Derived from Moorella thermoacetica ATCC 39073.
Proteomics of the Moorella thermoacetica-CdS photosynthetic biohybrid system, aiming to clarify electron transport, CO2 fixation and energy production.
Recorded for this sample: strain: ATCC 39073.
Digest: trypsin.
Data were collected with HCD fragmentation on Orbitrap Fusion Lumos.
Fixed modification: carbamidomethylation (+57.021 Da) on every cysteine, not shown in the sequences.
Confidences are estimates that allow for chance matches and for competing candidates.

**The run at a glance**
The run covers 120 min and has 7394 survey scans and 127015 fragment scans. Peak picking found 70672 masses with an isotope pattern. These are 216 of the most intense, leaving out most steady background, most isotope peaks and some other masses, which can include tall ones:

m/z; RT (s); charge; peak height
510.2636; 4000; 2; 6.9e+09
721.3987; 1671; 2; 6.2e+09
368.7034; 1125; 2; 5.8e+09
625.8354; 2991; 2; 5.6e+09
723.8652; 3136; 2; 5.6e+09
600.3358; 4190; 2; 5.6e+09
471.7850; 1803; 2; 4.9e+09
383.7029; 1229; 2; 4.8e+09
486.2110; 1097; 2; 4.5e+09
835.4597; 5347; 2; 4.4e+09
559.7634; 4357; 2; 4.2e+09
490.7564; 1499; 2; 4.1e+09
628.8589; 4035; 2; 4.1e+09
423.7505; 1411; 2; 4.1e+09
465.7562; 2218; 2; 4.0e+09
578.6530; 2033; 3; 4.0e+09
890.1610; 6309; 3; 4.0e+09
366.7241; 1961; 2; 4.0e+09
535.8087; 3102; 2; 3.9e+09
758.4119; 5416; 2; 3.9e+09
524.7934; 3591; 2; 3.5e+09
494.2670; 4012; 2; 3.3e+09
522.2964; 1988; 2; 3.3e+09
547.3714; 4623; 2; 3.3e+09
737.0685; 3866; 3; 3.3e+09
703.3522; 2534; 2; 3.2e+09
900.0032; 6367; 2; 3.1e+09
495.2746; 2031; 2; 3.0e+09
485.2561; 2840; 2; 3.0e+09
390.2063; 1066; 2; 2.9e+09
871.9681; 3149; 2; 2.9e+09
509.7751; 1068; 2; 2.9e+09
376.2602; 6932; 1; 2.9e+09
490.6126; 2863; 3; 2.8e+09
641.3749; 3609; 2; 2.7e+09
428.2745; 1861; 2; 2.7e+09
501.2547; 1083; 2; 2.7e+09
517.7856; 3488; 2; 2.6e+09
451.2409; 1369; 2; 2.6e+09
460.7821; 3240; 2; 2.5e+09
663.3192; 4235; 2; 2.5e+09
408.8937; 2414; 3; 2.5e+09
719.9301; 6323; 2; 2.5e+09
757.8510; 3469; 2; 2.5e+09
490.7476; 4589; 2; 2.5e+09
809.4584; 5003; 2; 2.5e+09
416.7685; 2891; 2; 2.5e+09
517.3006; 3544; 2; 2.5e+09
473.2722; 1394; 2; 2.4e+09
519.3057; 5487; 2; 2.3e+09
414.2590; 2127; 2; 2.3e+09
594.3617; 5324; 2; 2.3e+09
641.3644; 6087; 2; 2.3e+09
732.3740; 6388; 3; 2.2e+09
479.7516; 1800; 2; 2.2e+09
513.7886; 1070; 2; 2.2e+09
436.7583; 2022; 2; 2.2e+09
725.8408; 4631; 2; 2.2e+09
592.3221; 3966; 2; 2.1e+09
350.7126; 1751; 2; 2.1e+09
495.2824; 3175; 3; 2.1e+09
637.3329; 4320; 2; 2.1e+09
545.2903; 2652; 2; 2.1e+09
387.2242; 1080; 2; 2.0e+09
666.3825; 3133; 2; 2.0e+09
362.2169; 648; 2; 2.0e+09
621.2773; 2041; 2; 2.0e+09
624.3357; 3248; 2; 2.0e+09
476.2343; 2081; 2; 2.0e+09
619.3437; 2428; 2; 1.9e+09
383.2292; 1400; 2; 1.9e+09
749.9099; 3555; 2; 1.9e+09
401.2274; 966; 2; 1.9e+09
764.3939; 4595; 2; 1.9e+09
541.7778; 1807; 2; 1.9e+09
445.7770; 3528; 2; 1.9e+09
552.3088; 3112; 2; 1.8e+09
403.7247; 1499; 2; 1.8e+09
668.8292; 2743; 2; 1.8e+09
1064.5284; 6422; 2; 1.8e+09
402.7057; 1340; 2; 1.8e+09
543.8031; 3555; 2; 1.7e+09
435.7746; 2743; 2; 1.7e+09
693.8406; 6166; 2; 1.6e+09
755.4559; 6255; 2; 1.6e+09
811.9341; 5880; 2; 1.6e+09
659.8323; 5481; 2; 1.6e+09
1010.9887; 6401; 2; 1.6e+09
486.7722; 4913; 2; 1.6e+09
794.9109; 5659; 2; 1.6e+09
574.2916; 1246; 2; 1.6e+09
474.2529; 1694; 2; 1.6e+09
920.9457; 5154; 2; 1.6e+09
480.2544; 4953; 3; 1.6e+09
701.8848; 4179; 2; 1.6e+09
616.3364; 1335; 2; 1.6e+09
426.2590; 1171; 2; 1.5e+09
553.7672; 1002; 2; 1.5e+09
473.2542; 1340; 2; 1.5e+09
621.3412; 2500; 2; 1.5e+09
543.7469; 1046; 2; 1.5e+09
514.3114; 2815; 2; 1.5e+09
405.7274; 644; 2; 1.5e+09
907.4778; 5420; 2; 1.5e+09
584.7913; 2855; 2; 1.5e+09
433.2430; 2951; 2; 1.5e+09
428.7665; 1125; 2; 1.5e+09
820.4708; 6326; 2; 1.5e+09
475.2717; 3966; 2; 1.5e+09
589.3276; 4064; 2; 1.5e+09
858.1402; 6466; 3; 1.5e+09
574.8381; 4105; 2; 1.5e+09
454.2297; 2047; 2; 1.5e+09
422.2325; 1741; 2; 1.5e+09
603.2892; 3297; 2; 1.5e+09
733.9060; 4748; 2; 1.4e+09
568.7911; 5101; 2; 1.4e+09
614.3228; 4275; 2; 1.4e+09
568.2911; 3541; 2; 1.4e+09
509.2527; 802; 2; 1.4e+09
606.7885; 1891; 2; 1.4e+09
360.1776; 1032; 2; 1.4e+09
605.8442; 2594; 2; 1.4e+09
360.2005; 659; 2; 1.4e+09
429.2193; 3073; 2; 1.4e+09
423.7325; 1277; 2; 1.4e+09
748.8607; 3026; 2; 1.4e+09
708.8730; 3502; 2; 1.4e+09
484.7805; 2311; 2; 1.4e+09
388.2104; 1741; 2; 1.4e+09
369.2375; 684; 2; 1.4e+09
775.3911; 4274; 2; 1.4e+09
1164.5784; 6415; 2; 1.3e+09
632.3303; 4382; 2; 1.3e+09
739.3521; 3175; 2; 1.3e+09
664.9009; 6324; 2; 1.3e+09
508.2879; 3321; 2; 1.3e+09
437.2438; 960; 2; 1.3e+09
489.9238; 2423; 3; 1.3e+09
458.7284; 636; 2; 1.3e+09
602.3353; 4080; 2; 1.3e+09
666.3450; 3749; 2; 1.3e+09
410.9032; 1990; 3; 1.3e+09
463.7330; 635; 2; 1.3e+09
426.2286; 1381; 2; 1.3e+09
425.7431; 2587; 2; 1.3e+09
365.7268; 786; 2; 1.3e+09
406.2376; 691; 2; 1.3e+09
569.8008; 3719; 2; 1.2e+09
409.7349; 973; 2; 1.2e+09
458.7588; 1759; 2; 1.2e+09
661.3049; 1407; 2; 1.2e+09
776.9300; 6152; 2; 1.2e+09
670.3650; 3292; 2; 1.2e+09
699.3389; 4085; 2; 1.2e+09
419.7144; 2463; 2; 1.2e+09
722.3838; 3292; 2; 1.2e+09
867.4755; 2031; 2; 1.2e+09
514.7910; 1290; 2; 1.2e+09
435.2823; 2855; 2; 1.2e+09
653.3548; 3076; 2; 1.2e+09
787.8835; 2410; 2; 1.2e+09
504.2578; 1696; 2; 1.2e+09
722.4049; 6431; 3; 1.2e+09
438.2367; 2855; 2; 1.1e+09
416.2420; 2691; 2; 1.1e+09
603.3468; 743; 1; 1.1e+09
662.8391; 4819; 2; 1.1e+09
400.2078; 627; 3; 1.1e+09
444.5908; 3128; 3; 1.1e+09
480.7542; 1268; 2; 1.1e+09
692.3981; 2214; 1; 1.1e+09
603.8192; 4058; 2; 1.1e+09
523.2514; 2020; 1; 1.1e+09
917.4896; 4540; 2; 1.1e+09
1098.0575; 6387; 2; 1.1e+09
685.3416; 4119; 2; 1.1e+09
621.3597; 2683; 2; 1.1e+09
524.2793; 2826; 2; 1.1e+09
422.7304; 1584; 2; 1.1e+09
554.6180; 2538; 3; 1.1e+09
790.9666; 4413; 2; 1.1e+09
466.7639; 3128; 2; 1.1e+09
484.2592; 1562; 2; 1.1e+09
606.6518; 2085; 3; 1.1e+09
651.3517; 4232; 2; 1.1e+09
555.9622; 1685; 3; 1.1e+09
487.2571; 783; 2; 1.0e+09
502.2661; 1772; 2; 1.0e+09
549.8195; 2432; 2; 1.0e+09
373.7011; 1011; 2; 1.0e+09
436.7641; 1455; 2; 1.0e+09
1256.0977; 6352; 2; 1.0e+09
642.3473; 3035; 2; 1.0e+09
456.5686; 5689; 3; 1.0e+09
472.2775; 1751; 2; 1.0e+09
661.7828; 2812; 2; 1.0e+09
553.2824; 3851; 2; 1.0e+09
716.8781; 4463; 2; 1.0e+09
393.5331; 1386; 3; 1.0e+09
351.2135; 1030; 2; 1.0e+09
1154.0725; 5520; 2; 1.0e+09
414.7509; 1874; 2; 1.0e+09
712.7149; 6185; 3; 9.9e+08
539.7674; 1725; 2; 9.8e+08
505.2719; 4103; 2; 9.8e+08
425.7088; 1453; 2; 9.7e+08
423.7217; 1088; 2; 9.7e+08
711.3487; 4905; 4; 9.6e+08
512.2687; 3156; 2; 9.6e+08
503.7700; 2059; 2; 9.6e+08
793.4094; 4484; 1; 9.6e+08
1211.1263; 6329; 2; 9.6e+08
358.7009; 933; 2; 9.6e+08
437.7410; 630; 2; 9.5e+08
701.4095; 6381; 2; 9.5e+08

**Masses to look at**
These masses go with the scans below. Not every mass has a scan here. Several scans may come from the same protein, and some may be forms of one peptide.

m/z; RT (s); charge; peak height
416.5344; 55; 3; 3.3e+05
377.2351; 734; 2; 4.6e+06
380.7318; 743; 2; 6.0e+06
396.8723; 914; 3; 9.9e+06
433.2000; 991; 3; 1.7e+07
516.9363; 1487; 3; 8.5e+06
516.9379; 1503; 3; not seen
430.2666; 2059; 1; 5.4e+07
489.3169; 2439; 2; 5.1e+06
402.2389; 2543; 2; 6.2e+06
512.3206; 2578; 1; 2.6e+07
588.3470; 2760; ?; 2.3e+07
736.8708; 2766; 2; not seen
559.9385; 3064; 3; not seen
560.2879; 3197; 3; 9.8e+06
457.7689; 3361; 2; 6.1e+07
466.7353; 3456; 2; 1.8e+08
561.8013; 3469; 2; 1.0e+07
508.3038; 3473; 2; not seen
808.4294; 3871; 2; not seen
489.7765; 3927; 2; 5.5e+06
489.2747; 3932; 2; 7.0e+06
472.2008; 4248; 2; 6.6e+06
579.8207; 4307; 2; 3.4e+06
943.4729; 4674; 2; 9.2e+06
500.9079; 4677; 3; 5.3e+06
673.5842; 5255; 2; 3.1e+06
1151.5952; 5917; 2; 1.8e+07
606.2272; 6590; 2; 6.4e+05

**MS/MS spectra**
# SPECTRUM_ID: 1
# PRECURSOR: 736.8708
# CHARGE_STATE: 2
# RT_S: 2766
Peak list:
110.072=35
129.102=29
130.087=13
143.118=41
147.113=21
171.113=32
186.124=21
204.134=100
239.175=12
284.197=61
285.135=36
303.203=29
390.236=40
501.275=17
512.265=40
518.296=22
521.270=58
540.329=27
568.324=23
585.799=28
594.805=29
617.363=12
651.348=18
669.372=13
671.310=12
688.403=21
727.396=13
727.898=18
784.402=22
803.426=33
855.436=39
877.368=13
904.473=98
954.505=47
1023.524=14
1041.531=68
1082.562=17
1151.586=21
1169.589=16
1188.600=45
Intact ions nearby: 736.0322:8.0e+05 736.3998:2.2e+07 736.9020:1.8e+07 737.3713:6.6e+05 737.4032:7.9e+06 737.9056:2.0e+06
Assignments:
877.37,y8
Rank 1: QALALVEEGSNDAR
Match confidence: low
Not ruled out: EHQNAAREFSRK, very low
More than one peptide fits the precursor and some of the fragments.
Looks chimeric with: GIIFHTDAVQSVGK (2+), giving y1 147.11, b2 171.11, y2 204.13, b3 284.20, y3 303.20, y4 390.24, y5 518.30, b5 568.32, y6 617.36, b6 669.37, y7 688.40, b7 784.40, y8 803.43, b8 855.44, y9 904.47, b9 954.51, y10 1041.53, b10 1082.56, b11 1169.59, y11 1188.60

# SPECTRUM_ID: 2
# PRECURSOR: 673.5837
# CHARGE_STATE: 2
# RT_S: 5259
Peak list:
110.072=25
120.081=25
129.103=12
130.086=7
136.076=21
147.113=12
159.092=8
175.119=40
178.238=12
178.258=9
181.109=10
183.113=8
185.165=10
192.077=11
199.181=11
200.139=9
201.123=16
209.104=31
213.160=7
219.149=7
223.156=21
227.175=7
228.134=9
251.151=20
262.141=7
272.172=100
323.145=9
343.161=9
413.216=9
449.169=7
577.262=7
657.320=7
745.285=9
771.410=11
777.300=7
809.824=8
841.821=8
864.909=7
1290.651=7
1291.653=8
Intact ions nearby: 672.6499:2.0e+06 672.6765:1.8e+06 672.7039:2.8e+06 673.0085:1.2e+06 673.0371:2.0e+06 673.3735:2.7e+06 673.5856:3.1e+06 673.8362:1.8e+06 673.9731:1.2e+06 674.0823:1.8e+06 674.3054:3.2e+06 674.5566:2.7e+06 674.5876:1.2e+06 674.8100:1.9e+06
Assignments: no ion series assigned
Rank 1: unassigned

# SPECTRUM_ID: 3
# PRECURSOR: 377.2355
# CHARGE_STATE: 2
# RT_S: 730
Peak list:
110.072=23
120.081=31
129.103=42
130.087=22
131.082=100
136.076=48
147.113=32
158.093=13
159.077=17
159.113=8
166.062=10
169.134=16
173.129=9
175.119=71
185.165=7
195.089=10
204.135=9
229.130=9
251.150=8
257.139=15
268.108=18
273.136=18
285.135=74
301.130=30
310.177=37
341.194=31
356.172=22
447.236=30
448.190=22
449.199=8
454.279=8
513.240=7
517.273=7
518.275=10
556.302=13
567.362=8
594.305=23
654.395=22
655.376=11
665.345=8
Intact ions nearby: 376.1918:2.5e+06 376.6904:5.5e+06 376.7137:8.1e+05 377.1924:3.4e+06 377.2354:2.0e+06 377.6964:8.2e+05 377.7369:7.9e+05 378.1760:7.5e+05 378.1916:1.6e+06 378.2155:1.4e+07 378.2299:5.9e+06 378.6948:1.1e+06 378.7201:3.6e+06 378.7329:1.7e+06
Assignments:
147.11,y1 +K
204.14,y2 +G
341.19,y3 +H
454.28,y4 +I
567.36,y5 +L
654.40,y6 +S
129.10,y1-H2O
130.09,y1-NH3
159.11,a2
110.07,imm. H
Rank 1: VSLIHGK
Match confidence: high

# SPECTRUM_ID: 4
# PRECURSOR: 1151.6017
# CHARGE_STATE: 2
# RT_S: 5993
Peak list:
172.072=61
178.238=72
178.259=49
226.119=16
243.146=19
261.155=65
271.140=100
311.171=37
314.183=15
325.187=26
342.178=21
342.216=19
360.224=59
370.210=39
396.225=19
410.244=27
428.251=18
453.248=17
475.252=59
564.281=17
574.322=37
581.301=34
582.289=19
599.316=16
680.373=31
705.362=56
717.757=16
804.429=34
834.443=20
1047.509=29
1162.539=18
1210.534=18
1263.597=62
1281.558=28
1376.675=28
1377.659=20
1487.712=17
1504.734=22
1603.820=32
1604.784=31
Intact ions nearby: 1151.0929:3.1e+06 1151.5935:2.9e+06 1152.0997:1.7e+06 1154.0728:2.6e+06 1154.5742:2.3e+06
Assignments: no ion series assigned
Rank 1: unassigned
Part of the spectrum fits: GNVVAGTVVQITDNEVMVDVGGK (2+), giving b2 172.07, y3 261.16, b3 271.14, y4 360.22, b4 370.21, y5 475.25, y6 574.32, b7 599.32, y7 705.36, y8 804.43, y10 1047.51, y11 1162.54, y12 1263.60, y13 1376.68, y14 1504.73

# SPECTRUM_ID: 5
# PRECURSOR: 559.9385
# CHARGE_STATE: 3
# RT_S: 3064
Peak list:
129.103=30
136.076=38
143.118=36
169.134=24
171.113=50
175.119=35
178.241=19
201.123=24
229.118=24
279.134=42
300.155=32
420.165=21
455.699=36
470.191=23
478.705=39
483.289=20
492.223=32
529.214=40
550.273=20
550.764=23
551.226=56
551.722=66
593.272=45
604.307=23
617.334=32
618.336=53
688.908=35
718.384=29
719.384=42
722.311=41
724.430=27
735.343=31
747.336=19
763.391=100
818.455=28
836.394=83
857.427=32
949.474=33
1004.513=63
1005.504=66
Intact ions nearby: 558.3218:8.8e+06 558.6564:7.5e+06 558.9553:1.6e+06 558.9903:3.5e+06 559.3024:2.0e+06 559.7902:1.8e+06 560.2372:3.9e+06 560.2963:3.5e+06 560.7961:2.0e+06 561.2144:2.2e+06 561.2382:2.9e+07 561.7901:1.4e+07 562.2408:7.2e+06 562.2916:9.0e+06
Assignments:
175.12,y1 +R
492.22,y4 +GME
593.27,y5 +T
722.31,y6 +E
857.43,b7
Rank 1: LKELEDEVETGMER
Match confidence: fairly high
Looks chimeric with: GIITMNVTDR (2+), giving b2 171.11, y5 604.31, y6 735.34, y7 836.39, y8 949.47

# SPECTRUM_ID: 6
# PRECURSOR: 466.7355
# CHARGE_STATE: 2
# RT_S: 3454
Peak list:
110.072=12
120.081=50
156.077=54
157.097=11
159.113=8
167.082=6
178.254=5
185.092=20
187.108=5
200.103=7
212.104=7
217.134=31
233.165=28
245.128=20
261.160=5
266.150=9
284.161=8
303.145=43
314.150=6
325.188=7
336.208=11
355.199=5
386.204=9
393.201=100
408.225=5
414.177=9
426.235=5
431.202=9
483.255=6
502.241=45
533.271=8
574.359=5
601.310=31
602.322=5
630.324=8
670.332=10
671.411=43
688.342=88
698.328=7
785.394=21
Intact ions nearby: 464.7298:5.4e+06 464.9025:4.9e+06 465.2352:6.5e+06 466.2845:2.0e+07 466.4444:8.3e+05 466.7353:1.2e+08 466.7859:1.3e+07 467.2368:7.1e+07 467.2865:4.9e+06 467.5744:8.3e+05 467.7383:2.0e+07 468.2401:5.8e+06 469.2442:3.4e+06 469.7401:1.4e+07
Assignments: no ion series assigned
Rank 1: none found

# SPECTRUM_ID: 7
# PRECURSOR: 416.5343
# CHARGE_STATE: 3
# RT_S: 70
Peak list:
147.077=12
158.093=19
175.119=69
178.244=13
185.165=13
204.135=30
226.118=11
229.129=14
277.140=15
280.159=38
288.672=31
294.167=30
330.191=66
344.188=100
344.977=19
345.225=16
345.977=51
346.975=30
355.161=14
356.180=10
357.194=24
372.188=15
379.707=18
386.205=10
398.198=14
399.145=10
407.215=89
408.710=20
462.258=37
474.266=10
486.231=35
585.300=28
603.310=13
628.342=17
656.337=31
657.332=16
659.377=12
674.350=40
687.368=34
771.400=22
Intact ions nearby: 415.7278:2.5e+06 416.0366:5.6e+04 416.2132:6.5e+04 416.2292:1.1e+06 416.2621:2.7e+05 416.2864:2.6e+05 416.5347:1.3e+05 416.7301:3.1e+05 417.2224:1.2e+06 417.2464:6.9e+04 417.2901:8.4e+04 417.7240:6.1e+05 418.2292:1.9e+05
Assignments: no ion series assigned
Rank 1: none found
Part of the spectrum fits: RAEEVAR (2+), giving y1 175.12, y3 345.23, y4 474.27, b4 486.23, b5 585.30, y5 603.31, b6 656.34, y6 674.35

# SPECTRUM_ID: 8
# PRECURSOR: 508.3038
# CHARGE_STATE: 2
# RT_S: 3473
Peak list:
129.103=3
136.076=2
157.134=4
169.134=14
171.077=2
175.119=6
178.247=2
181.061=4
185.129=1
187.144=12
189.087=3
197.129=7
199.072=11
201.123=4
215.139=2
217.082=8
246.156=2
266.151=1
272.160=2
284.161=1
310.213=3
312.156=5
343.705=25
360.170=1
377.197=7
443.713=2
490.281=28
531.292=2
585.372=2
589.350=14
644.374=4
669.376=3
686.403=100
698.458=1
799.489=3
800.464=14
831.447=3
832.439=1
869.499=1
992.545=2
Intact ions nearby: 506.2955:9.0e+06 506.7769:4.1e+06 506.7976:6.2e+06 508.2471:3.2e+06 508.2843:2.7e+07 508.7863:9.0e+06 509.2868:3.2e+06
Assignments:
175.12,y1 +R
531.29,y4 +NEI
266.15,y4^2+
644.37,y5 +L
800.46,y7 +GV
215.14,b2 +TL
272.16,b3 +G
197.13,b2-H2O
187.14,a2
Rank 1: TLGVLNEIR via the M+1 peak
Match confidence: high

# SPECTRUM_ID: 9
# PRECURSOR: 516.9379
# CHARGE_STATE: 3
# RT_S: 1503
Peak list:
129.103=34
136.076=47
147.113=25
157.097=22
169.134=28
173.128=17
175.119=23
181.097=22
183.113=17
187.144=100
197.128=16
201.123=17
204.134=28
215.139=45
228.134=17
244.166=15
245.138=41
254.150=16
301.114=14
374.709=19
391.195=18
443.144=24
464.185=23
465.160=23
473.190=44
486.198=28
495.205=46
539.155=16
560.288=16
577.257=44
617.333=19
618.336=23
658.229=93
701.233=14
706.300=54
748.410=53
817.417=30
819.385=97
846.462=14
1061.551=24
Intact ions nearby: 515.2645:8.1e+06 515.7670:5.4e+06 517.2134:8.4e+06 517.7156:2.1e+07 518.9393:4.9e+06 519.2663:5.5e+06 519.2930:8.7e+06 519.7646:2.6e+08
Assignments:
175.12,y1 +R
748.41,y6
374.71,y6^2+
1061.55,y10
136.08,imm. Y
Rank 1: YQPVAGGQPPEHLR
Match confidence: low
Looks chimeric with: TLLEGEESR (2+), giving b2 215.14, y3 391.20, y5 577.26, y6 706.30, y7 819.39

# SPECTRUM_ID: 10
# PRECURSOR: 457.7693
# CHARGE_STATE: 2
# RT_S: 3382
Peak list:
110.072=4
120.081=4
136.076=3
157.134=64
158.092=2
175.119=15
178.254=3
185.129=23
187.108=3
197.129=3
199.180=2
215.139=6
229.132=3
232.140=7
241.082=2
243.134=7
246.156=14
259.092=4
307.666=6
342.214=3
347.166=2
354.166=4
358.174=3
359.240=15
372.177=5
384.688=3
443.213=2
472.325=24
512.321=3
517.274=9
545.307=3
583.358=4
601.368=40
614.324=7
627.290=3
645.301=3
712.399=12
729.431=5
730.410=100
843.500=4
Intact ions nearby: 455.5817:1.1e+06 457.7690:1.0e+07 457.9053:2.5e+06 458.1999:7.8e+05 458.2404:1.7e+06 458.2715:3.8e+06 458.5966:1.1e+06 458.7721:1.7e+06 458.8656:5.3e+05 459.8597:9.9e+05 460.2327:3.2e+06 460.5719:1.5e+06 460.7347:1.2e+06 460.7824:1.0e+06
Assignments:
175.12,y1 +R
246.16,y2 +A
359.24,y3 +L
472.33,y4 +L
601.37,y5 +E
730.41,y6 +E
843.50,y7 +L
185.13,b2 +AL
443.21,b4 +EE
158.09,y1-NH3
229.13,y2-NH3
342.21,y3-NH3
583.36,y5-H2O
712.40,y6-H2O
157.13,a2
215.14,int LE-CO
241.08,int EE-H2O
243.13,int LE
259.09,int EE
354.17,int LEE-H2O
372.18,int LEE
Rank 1: ALEELLAR
Match confidence: low
Not ruled out: ALELELAR, very low
The peaks leave doubt about the order of one residue pair.

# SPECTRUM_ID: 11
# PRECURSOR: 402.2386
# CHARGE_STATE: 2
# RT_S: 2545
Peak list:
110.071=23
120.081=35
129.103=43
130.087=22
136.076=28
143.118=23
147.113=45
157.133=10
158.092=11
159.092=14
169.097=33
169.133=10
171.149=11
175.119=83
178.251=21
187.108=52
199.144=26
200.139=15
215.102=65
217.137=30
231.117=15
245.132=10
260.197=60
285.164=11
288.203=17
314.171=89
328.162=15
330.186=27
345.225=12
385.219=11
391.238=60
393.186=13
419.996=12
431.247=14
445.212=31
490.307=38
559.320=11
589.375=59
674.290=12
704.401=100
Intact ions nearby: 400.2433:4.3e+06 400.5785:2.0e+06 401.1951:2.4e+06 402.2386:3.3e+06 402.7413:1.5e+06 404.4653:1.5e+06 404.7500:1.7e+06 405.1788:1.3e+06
Assignments:
147.11,y1 +K
260.20,y2 +L
391.24,y3 +M
490.31,y4 +V
589.38,y5 +V
704.40,y6 +D
215.10,b2 +VD
314.17,b3 +V
129.10,y1-H2O
130.09,y1-NH3
187.11,a2
171.15,int VV-CO
199.14,int VV
217.14,int ML-CO
231.12,int VM
245.13,int ML
330.19,int VVM
445.21,int DVVM
Rank 1: VDVVMLK
Match confidence: high

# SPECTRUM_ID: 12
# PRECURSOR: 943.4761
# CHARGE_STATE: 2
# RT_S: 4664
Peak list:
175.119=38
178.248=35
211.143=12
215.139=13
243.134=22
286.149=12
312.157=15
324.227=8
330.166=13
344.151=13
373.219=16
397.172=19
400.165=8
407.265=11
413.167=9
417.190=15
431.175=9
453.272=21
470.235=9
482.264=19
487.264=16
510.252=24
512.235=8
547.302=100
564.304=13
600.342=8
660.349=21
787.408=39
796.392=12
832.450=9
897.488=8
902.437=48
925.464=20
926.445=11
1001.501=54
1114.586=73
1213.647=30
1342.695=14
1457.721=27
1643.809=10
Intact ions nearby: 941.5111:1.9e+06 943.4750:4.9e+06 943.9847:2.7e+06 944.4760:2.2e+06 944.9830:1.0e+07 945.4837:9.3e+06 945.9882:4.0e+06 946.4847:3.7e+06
Assignments:
175.12,y1 +R
373.22,y3 +PT
487.26,y4 +N
787.41,y7 +NSV
902.44,y8 +D
1001.50,y9 +V
1114.59,y10 +L
1213.65,y11 +V
1342.70,y12 +E
1457.72,y13 +D
1643.81,y15 +SV
243.13,b2 +LE
330.17,b3 +S
470.24,y4-NH3
312.16,b3-H2O
215.14,a2
431.18,int ESVD
Rank 1: LESVDEVLVDNSVNPTR
Match confidence: high

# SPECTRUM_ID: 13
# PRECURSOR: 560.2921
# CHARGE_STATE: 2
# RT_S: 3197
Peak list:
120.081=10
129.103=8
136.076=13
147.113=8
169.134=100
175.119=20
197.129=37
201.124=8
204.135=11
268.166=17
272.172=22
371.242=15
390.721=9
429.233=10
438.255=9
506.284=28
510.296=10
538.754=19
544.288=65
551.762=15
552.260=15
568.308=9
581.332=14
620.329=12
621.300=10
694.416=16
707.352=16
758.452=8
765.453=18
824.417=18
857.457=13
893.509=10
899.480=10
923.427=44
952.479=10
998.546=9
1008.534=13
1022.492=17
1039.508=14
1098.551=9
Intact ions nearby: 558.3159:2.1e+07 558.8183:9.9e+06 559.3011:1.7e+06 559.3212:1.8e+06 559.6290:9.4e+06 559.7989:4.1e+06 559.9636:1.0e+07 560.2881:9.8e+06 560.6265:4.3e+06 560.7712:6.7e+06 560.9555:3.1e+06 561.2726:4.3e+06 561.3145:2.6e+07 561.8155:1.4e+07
Assignments:
175.12,y1 +R
136.08,imm. Y
Rank 1: APELEEIYR
Match confidence: very low
Not ruled out: METERIGVGK, very low
More than one peptide fits the precursor and some of the fragments.
Looks chimeric with: AGLPVAMSQGFNPHPR (3+), giving y2 272.17, y4 506.28, y5 620.33, y7 824.42, y8 952.48, y9 1039.51

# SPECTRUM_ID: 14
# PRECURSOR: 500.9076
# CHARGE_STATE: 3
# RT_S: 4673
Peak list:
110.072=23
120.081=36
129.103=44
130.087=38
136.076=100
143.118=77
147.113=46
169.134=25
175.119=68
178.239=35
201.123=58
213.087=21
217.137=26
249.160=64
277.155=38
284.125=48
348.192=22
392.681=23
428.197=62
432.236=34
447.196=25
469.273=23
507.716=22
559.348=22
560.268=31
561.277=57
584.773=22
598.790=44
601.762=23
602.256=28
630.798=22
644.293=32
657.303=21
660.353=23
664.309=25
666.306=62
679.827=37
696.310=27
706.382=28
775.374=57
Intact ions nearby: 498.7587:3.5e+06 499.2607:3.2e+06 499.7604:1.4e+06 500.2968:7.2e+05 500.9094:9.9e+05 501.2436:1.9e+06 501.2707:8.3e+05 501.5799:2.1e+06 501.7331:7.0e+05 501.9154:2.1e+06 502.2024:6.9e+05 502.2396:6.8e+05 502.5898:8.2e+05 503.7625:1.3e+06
Assignments: no ion series assigned
Rank 1: no reliable match

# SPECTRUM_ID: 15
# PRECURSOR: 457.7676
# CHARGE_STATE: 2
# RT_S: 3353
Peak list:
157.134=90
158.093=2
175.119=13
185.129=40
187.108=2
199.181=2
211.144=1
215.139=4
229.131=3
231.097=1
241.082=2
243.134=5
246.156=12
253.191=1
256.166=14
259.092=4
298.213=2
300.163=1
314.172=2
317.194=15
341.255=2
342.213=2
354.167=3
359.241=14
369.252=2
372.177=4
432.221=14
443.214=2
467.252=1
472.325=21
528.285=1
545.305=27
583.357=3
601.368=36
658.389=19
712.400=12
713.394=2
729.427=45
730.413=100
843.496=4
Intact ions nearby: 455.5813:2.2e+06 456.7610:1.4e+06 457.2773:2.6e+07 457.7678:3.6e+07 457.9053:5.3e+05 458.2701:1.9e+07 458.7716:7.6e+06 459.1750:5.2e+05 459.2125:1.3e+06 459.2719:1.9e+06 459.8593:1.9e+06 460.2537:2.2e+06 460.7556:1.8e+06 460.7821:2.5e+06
Assignments:
175.12,y1 +R
246.16,y2 +A
359.24,y3 +L
472.33,y4 +L
601.37,y5 +E
730.41,y6 +E
843.50,y7 +L
185.13,b2 +AL
314.17,b3 +E
443.21,b4 +E
158.09,y1-NH3
229.13,y2-NH3
342.21,y3-NH3
583.36,y5-H2O
712.40,y6-H2O
157.13,a2
215.14,int LE-CO
231.10,int EE-CO
241.08,int EE-H2O
243.13,int LE
259.09,int EE
298.21,int LLA
354.17,int LEE-H2O
372.18,int LEE
Rank 1: ALEELLAR
Match confidence: low
Not ruled out: ALELELAR, very low
The peaks leave doubt about the order of one residue pair.
Looks chimeric with: ALALLDAAR (2+), giving b3 256.17, y3 317.19, b4 369.25, y4 432.22, y5 545.31, y6 658.39, y7 729.43

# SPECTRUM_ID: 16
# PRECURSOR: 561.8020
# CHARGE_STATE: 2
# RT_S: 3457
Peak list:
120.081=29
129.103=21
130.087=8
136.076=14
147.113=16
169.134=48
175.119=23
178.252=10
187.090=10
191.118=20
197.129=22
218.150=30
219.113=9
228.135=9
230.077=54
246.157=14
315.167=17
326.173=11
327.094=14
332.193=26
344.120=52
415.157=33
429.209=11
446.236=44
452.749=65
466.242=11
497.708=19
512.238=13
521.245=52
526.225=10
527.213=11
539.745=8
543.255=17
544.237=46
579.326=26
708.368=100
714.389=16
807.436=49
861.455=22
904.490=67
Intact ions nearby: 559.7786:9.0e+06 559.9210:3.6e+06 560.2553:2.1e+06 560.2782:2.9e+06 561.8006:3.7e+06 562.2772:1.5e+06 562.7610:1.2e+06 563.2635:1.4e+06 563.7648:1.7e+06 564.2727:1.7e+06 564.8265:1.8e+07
Assignments:
175.12,y1 +R
466.24,y3 +QY
579.33,y4 +L
708.37,y5 +E
807.44,y6 +V
904.49,y7 +P
452.75,y7^2+
219.11,b2 +FA
191.12,a2
326.17,int PVE
120.08,imm. F
136.08,imm. Y
Rank 1: FAPVELQYR
Match confidence: high

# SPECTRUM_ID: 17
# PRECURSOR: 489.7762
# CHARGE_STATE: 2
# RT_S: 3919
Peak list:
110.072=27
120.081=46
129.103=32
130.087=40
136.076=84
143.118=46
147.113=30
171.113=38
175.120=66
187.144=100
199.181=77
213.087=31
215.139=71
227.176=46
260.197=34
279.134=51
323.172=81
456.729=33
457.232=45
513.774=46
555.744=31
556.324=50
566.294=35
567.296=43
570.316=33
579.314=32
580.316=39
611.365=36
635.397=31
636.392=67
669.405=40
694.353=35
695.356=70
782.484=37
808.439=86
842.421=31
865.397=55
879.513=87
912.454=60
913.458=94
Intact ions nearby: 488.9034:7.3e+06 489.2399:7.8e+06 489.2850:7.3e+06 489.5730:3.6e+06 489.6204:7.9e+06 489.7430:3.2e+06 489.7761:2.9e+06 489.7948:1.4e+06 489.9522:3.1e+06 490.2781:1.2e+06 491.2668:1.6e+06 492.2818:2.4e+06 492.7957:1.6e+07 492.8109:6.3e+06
Assignments:
175.12,y1 +R
566.29,y4 +DYL
694.35,y5 +Q
171.11,b2 +VA
143.12,a2
136.08,imm. Y
567.30,y4 isotope
695.36,y5 isotope
Rank 1: VALQDYLR via the M+1 peak
Match confidence: medium

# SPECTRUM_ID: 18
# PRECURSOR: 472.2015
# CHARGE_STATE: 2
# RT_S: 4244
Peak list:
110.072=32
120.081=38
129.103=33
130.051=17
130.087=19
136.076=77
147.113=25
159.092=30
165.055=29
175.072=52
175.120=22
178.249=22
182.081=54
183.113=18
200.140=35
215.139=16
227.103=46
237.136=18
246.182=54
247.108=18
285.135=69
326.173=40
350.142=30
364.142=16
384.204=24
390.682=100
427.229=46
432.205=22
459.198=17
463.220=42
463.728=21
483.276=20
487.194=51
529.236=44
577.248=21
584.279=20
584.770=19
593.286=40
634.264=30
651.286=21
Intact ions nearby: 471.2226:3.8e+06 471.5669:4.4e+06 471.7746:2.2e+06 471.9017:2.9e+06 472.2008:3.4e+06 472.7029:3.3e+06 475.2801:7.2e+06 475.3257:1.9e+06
Assignments: no ion series assigned
Rank 1: none found

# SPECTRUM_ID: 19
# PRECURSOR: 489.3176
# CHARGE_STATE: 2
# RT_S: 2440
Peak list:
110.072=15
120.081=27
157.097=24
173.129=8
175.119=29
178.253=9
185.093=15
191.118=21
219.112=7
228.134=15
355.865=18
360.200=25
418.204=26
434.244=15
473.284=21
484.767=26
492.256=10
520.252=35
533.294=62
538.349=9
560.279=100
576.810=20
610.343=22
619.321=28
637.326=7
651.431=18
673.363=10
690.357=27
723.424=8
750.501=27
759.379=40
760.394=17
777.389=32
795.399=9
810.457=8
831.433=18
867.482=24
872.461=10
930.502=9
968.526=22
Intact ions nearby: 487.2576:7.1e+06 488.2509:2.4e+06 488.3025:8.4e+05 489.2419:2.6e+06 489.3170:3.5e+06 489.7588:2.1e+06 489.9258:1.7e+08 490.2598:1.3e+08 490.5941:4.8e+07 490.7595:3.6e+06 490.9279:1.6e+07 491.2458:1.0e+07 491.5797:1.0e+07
Assignments:
175.12,y1 +R
538.35,y4 +LHL
651.43,y5 +L
750.50,y6 +V
228.13,b2 +VQ
110.07,imm. H
Rank 1: VQVLLHLR
Match confidence: fairly high
Looks chimeric with: ESIAHVASIAANER (3+), giving y3 418.20, y5 560.28, y6 673.36, y7 760.39, b8 795.40, y8 831.43, y9 930.50

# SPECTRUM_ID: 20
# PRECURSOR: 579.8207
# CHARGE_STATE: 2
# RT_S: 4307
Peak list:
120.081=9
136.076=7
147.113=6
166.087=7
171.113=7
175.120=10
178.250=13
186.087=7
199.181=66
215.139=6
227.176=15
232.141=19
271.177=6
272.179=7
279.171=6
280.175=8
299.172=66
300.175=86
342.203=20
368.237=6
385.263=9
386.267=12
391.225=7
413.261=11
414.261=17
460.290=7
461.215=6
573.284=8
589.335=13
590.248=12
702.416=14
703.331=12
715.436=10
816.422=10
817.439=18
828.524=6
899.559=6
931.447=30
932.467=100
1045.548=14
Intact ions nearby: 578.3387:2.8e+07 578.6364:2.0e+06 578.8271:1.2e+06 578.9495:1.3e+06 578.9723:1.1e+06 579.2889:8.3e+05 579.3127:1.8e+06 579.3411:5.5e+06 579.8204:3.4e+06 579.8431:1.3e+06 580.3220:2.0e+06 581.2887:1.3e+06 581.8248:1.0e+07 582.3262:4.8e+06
Assignments:
175.12,y1 +R
460.29,y4 +TLA
589.34,y5 +E
702.42,y6 +L
817.44,y7 +D
932.47,y8 +D
1045.55,y9 +I
227.18,b2 +LI
342.20,b3 +D
199.18,a2
Rank 1: LIDDLETLAR
Match confidence: high

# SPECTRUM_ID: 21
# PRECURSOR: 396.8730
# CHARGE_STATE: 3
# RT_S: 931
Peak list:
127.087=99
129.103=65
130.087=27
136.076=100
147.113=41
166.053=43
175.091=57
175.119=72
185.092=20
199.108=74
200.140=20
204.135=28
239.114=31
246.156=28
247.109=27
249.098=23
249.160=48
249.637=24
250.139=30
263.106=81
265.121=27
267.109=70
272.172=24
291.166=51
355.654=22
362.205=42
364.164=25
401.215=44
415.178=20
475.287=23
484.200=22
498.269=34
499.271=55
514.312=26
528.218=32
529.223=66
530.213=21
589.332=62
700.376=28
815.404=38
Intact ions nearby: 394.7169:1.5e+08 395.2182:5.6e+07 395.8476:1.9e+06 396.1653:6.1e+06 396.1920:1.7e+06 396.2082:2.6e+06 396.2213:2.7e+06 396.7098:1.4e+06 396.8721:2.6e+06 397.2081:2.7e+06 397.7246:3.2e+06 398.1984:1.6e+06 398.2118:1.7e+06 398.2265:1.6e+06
Assignments: no ion series assigned
Rank 1: unidentified

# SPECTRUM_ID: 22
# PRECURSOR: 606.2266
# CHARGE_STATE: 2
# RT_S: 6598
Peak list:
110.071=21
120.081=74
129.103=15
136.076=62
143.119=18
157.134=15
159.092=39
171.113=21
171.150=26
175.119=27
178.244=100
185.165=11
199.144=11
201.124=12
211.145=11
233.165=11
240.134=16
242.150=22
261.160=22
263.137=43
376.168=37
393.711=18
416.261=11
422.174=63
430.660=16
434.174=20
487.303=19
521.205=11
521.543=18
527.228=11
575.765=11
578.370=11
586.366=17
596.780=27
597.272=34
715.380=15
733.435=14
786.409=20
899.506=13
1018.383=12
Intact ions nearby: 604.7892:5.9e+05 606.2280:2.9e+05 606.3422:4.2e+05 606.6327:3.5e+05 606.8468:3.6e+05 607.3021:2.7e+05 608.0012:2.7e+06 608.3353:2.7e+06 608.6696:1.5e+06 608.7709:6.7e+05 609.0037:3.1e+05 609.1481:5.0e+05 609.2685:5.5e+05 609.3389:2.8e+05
Assignments: no ion series assigned
Rank 1: no peptide assigned

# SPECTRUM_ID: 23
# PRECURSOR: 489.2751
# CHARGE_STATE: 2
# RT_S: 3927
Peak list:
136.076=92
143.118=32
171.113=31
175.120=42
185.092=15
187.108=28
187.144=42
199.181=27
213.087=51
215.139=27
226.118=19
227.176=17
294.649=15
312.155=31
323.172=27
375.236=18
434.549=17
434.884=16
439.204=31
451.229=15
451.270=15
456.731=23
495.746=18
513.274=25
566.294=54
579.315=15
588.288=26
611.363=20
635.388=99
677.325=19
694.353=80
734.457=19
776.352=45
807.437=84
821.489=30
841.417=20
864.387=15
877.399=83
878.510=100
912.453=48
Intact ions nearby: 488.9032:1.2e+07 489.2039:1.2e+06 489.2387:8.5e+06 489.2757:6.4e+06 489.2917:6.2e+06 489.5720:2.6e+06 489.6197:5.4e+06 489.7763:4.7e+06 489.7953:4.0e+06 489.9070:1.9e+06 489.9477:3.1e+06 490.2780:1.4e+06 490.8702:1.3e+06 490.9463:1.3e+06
Assignments:
175.12,y1 +R
451.27,y3 +YL
566.29,y4 +D
694.35,y5 +Q
807.44,y6 +L
171.11,b2 +VA
677.33,y5-NH3
143.12,a2
136.08,imm. Y
Rank 1: VALQDYLR
Match confidence: high
Looks chimeric with: VGSVFLLSR (2+), giving y3 375.24, y5 635.39, y6 734.46, y7 821.49, y8 878.51

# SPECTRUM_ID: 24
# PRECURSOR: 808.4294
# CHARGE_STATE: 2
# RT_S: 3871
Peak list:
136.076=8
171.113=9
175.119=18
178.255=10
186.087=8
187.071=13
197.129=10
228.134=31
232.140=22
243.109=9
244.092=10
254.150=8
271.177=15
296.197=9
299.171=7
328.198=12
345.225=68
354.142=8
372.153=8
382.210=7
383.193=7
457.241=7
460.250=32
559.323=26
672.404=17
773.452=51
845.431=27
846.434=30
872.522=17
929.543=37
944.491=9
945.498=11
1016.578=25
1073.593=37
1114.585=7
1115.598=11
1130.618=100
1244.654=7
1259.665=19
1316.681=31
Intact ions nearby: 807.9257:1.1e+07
Assignments:
175.12,y1 +R
232.14,y2 +G
345.23,y3 +I
460.25,y4 +D
559.32,y5 +V
672.40,y6 +I
773.45,y7 +T
872.52,y8 +V
929.54,y9 +G
1016.58,y10 +S
1073.59,y11 +G
1130.62,y12 +G
1259.67,y13 +E
1316.68,y14 +G
171.11,b2 +LG
228.13,b3 +G
299.17,b4 +A
328.20,y3-NH3
271.18,a4
186.09,int GGA
187.07,int GE
243.11,int GGAG
244.09,int GEG
Rank 1: LGGAGEGGSGVTIVDIGR via the M+1 peak
Match confidence: high

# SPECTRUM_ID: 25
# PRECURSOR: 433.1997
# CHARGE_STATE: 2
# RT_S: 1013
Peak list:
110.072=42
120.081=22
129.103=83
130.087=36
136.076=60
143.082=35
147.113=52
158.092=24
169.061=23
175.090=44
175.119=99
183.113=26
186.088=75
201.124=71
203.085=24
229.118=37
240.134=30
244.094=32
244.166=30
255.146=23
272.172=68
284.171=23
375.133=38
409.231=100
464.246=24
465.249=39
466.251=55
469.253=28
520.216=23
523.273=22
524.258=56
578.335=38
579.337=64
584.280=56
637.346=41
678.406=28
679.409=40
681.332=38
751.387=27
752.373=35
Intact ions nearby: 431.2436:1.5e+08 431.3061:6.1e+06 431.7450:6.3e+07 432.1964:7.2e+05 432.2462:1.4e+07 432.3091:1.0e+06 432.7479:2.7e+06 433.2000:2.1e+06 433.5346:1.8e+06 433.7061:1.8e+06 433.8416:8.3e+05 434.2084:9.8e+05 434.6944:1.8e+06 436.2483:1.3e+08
Assignments: no ion series assigned
Rank 1: no reliable match

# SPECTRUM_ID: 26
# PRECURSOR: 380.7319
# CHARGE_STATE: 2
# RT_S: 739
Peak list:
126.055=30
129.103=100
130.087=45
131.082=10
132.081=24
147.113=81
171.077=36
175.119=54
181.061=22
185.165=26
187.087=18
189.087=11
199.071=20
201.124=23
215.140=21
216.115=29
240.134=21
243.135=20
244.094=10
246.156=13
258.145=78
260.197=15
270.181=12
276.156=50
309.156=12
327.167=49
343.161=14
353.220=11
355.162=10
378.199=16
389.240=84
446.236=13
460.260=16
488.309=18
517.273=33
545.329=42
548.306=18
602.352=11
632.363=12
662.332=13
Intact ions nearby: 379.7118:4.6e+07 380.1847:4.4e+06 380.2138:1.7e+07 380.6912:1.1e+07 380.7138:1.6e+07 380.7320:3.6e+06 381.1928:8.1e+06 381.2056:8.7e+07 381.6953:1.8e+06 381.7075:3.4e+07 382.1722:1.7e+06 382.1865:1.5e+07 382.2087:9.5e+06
Assignments:
147.11,y1 +K
378.20,y4 +SSG
548.31,y6 +AV
129.10,y1-H2O
130.09,y1-NH3
185.17,a2
Rank 1: VIAVSSGK
Match confidence: fairly high
Looks chimeric with: ESGVLEK (2+), giving y2 276.16, y3 389.24, y4 488.31, y5 545.33, y6 632.36

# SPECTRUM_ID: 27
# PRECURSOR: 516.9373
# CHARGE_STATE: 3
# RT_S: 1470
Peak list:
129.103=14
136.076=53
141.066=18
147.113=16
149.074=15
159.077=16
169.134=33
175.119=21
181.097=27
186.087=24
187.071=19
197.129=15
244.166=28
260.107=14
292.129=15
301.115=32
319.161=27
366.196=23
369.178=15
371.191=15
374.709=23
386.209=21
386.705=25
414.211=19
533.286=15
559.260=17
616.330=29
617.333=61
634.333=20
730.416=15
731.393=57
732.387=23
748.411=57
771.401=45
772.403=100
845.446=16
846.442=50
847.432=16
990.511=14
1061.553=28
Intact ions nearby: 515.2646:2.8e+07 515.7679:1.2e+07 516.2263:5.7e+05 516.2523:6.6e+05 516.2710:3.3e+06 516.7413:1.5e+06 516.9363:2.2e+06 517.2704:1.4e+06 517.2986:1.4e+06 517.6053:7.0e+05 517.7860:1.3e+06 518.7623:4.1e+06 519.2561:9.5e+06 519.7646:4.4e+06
Assignments:
175.12,y1 +R
748.41,y6
374.71,y6^2+
990.51,y9 +GGQ
1061.55,y10 +A
292.13,b2 +YQ
634.33,y5-NH3
366.20,y6-NH3^2+
186.09,int AGG
136.08,imm. Y
Rank 1: YQPVAGGQPPEHLR
Match confidence: fairly high

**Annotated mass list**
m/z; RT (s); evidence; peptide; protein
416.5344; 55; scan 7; unassigned; -
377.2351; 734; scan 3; VSLIHGK; mutS2
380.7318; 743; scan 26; VIAVSSGK; Cobyrinic acid a,c-diamide synthase (Q2RKC9)
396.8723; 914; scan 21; unassigned; -
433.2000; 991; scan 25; unassigned; -
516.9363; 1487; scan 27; YQPVAGGQPPEHLR; mutS2
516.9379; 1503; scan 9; YQPVAGGQPPEHLR (uncertain); mutS2, if the peptide is right
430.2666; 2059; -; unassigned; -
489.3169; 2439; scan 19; VQVLLHLR; Conjugative transposon protein TcpC (Q2RLQ0)
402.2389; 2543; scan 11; VDVVMLK; DNA polymerase, beta-like region (Q2RM25)
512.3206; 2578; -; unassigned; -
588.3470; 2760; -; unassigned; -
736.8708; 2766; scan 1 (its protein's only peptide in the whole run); QALALVEEGSNDAR (uncertain); 2-oxoacid:acceptor oxidoreductase, delta subunit, pyruvate/2-ketoisovalerate (Q2RH66), if the peptide is right (rests on one peptide)
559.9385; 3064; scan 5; LKELEDEVETGMER; mutS2
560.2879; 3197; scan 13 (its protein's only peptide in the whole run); APELEEIYR (only a guess); NADP oxidoreductase, coenzyme F420-dependent (Q2RM61), if the peptide is right (rests on one peptide)
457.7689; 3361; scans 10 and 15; ALEELLAR (only a guess); -
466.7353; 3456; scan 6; unassigned; -
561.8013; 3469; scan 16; FAPVELQYR; DNA polymerase, beta-like region (Q2RM25)
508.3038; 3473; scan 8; TLGVLNEIR via the M+1 peak; DNA polymerase, beta-like region (Q2RM25)
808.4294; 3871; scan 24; LGGAGEGGSGVTIVDIGR via the M+1 peak; mutS2
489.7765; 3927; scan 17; VALQDYLR via the M+1 peak (uncertain); mutS2, if the peptide is right
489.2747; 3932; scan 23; VALQDYLR; mutS2
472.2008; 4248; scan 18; unassigned; -
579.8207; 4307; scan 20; LIDDLETLAR; Cobyrinic acid a,c-diamide synthase (Q2RKC9)
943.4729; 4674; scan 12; LESVDEVLVDNSVNPTR; Conjugative transposon protein TcpC (Q2RLQ0)
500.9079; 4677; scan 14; unassigned; -
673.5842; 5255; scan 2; unassigned; -
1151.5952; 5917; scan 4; unassigned; -
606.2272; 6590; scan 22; unassigned; -

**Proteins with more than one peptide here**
- Scans 3, 5, 23, 24 and 27: 5 peptides of Endonuclease MutS2 (mutS2, Q2RHS6). These scans cover residues 619-646, 754-760, 767-774 and 784-801 of its 801 residues. Scans 9 and 17 may belong here too.
- Scans 8, 11 and 16: 3 peptides of DNA polymerase, beta-like region (Moth_0178, Q2RM25). These scans cover residues 71-86 and 147-155 of its 163 residues.
- Scans 12 and 19: 2 peptides of Conjugative transposon protein TcpC (Moth_0305, Q2RLQ0). These scans cover residues 18-25 and 152-168 of its 208 residues.
- Scans 20 and 26: 2 peptides of Cobyrinic acid a,c-diamide synthase (Moth_0792, Q2RKC9). These scans cover residues 21-28 and 118-127 of its 281 residues.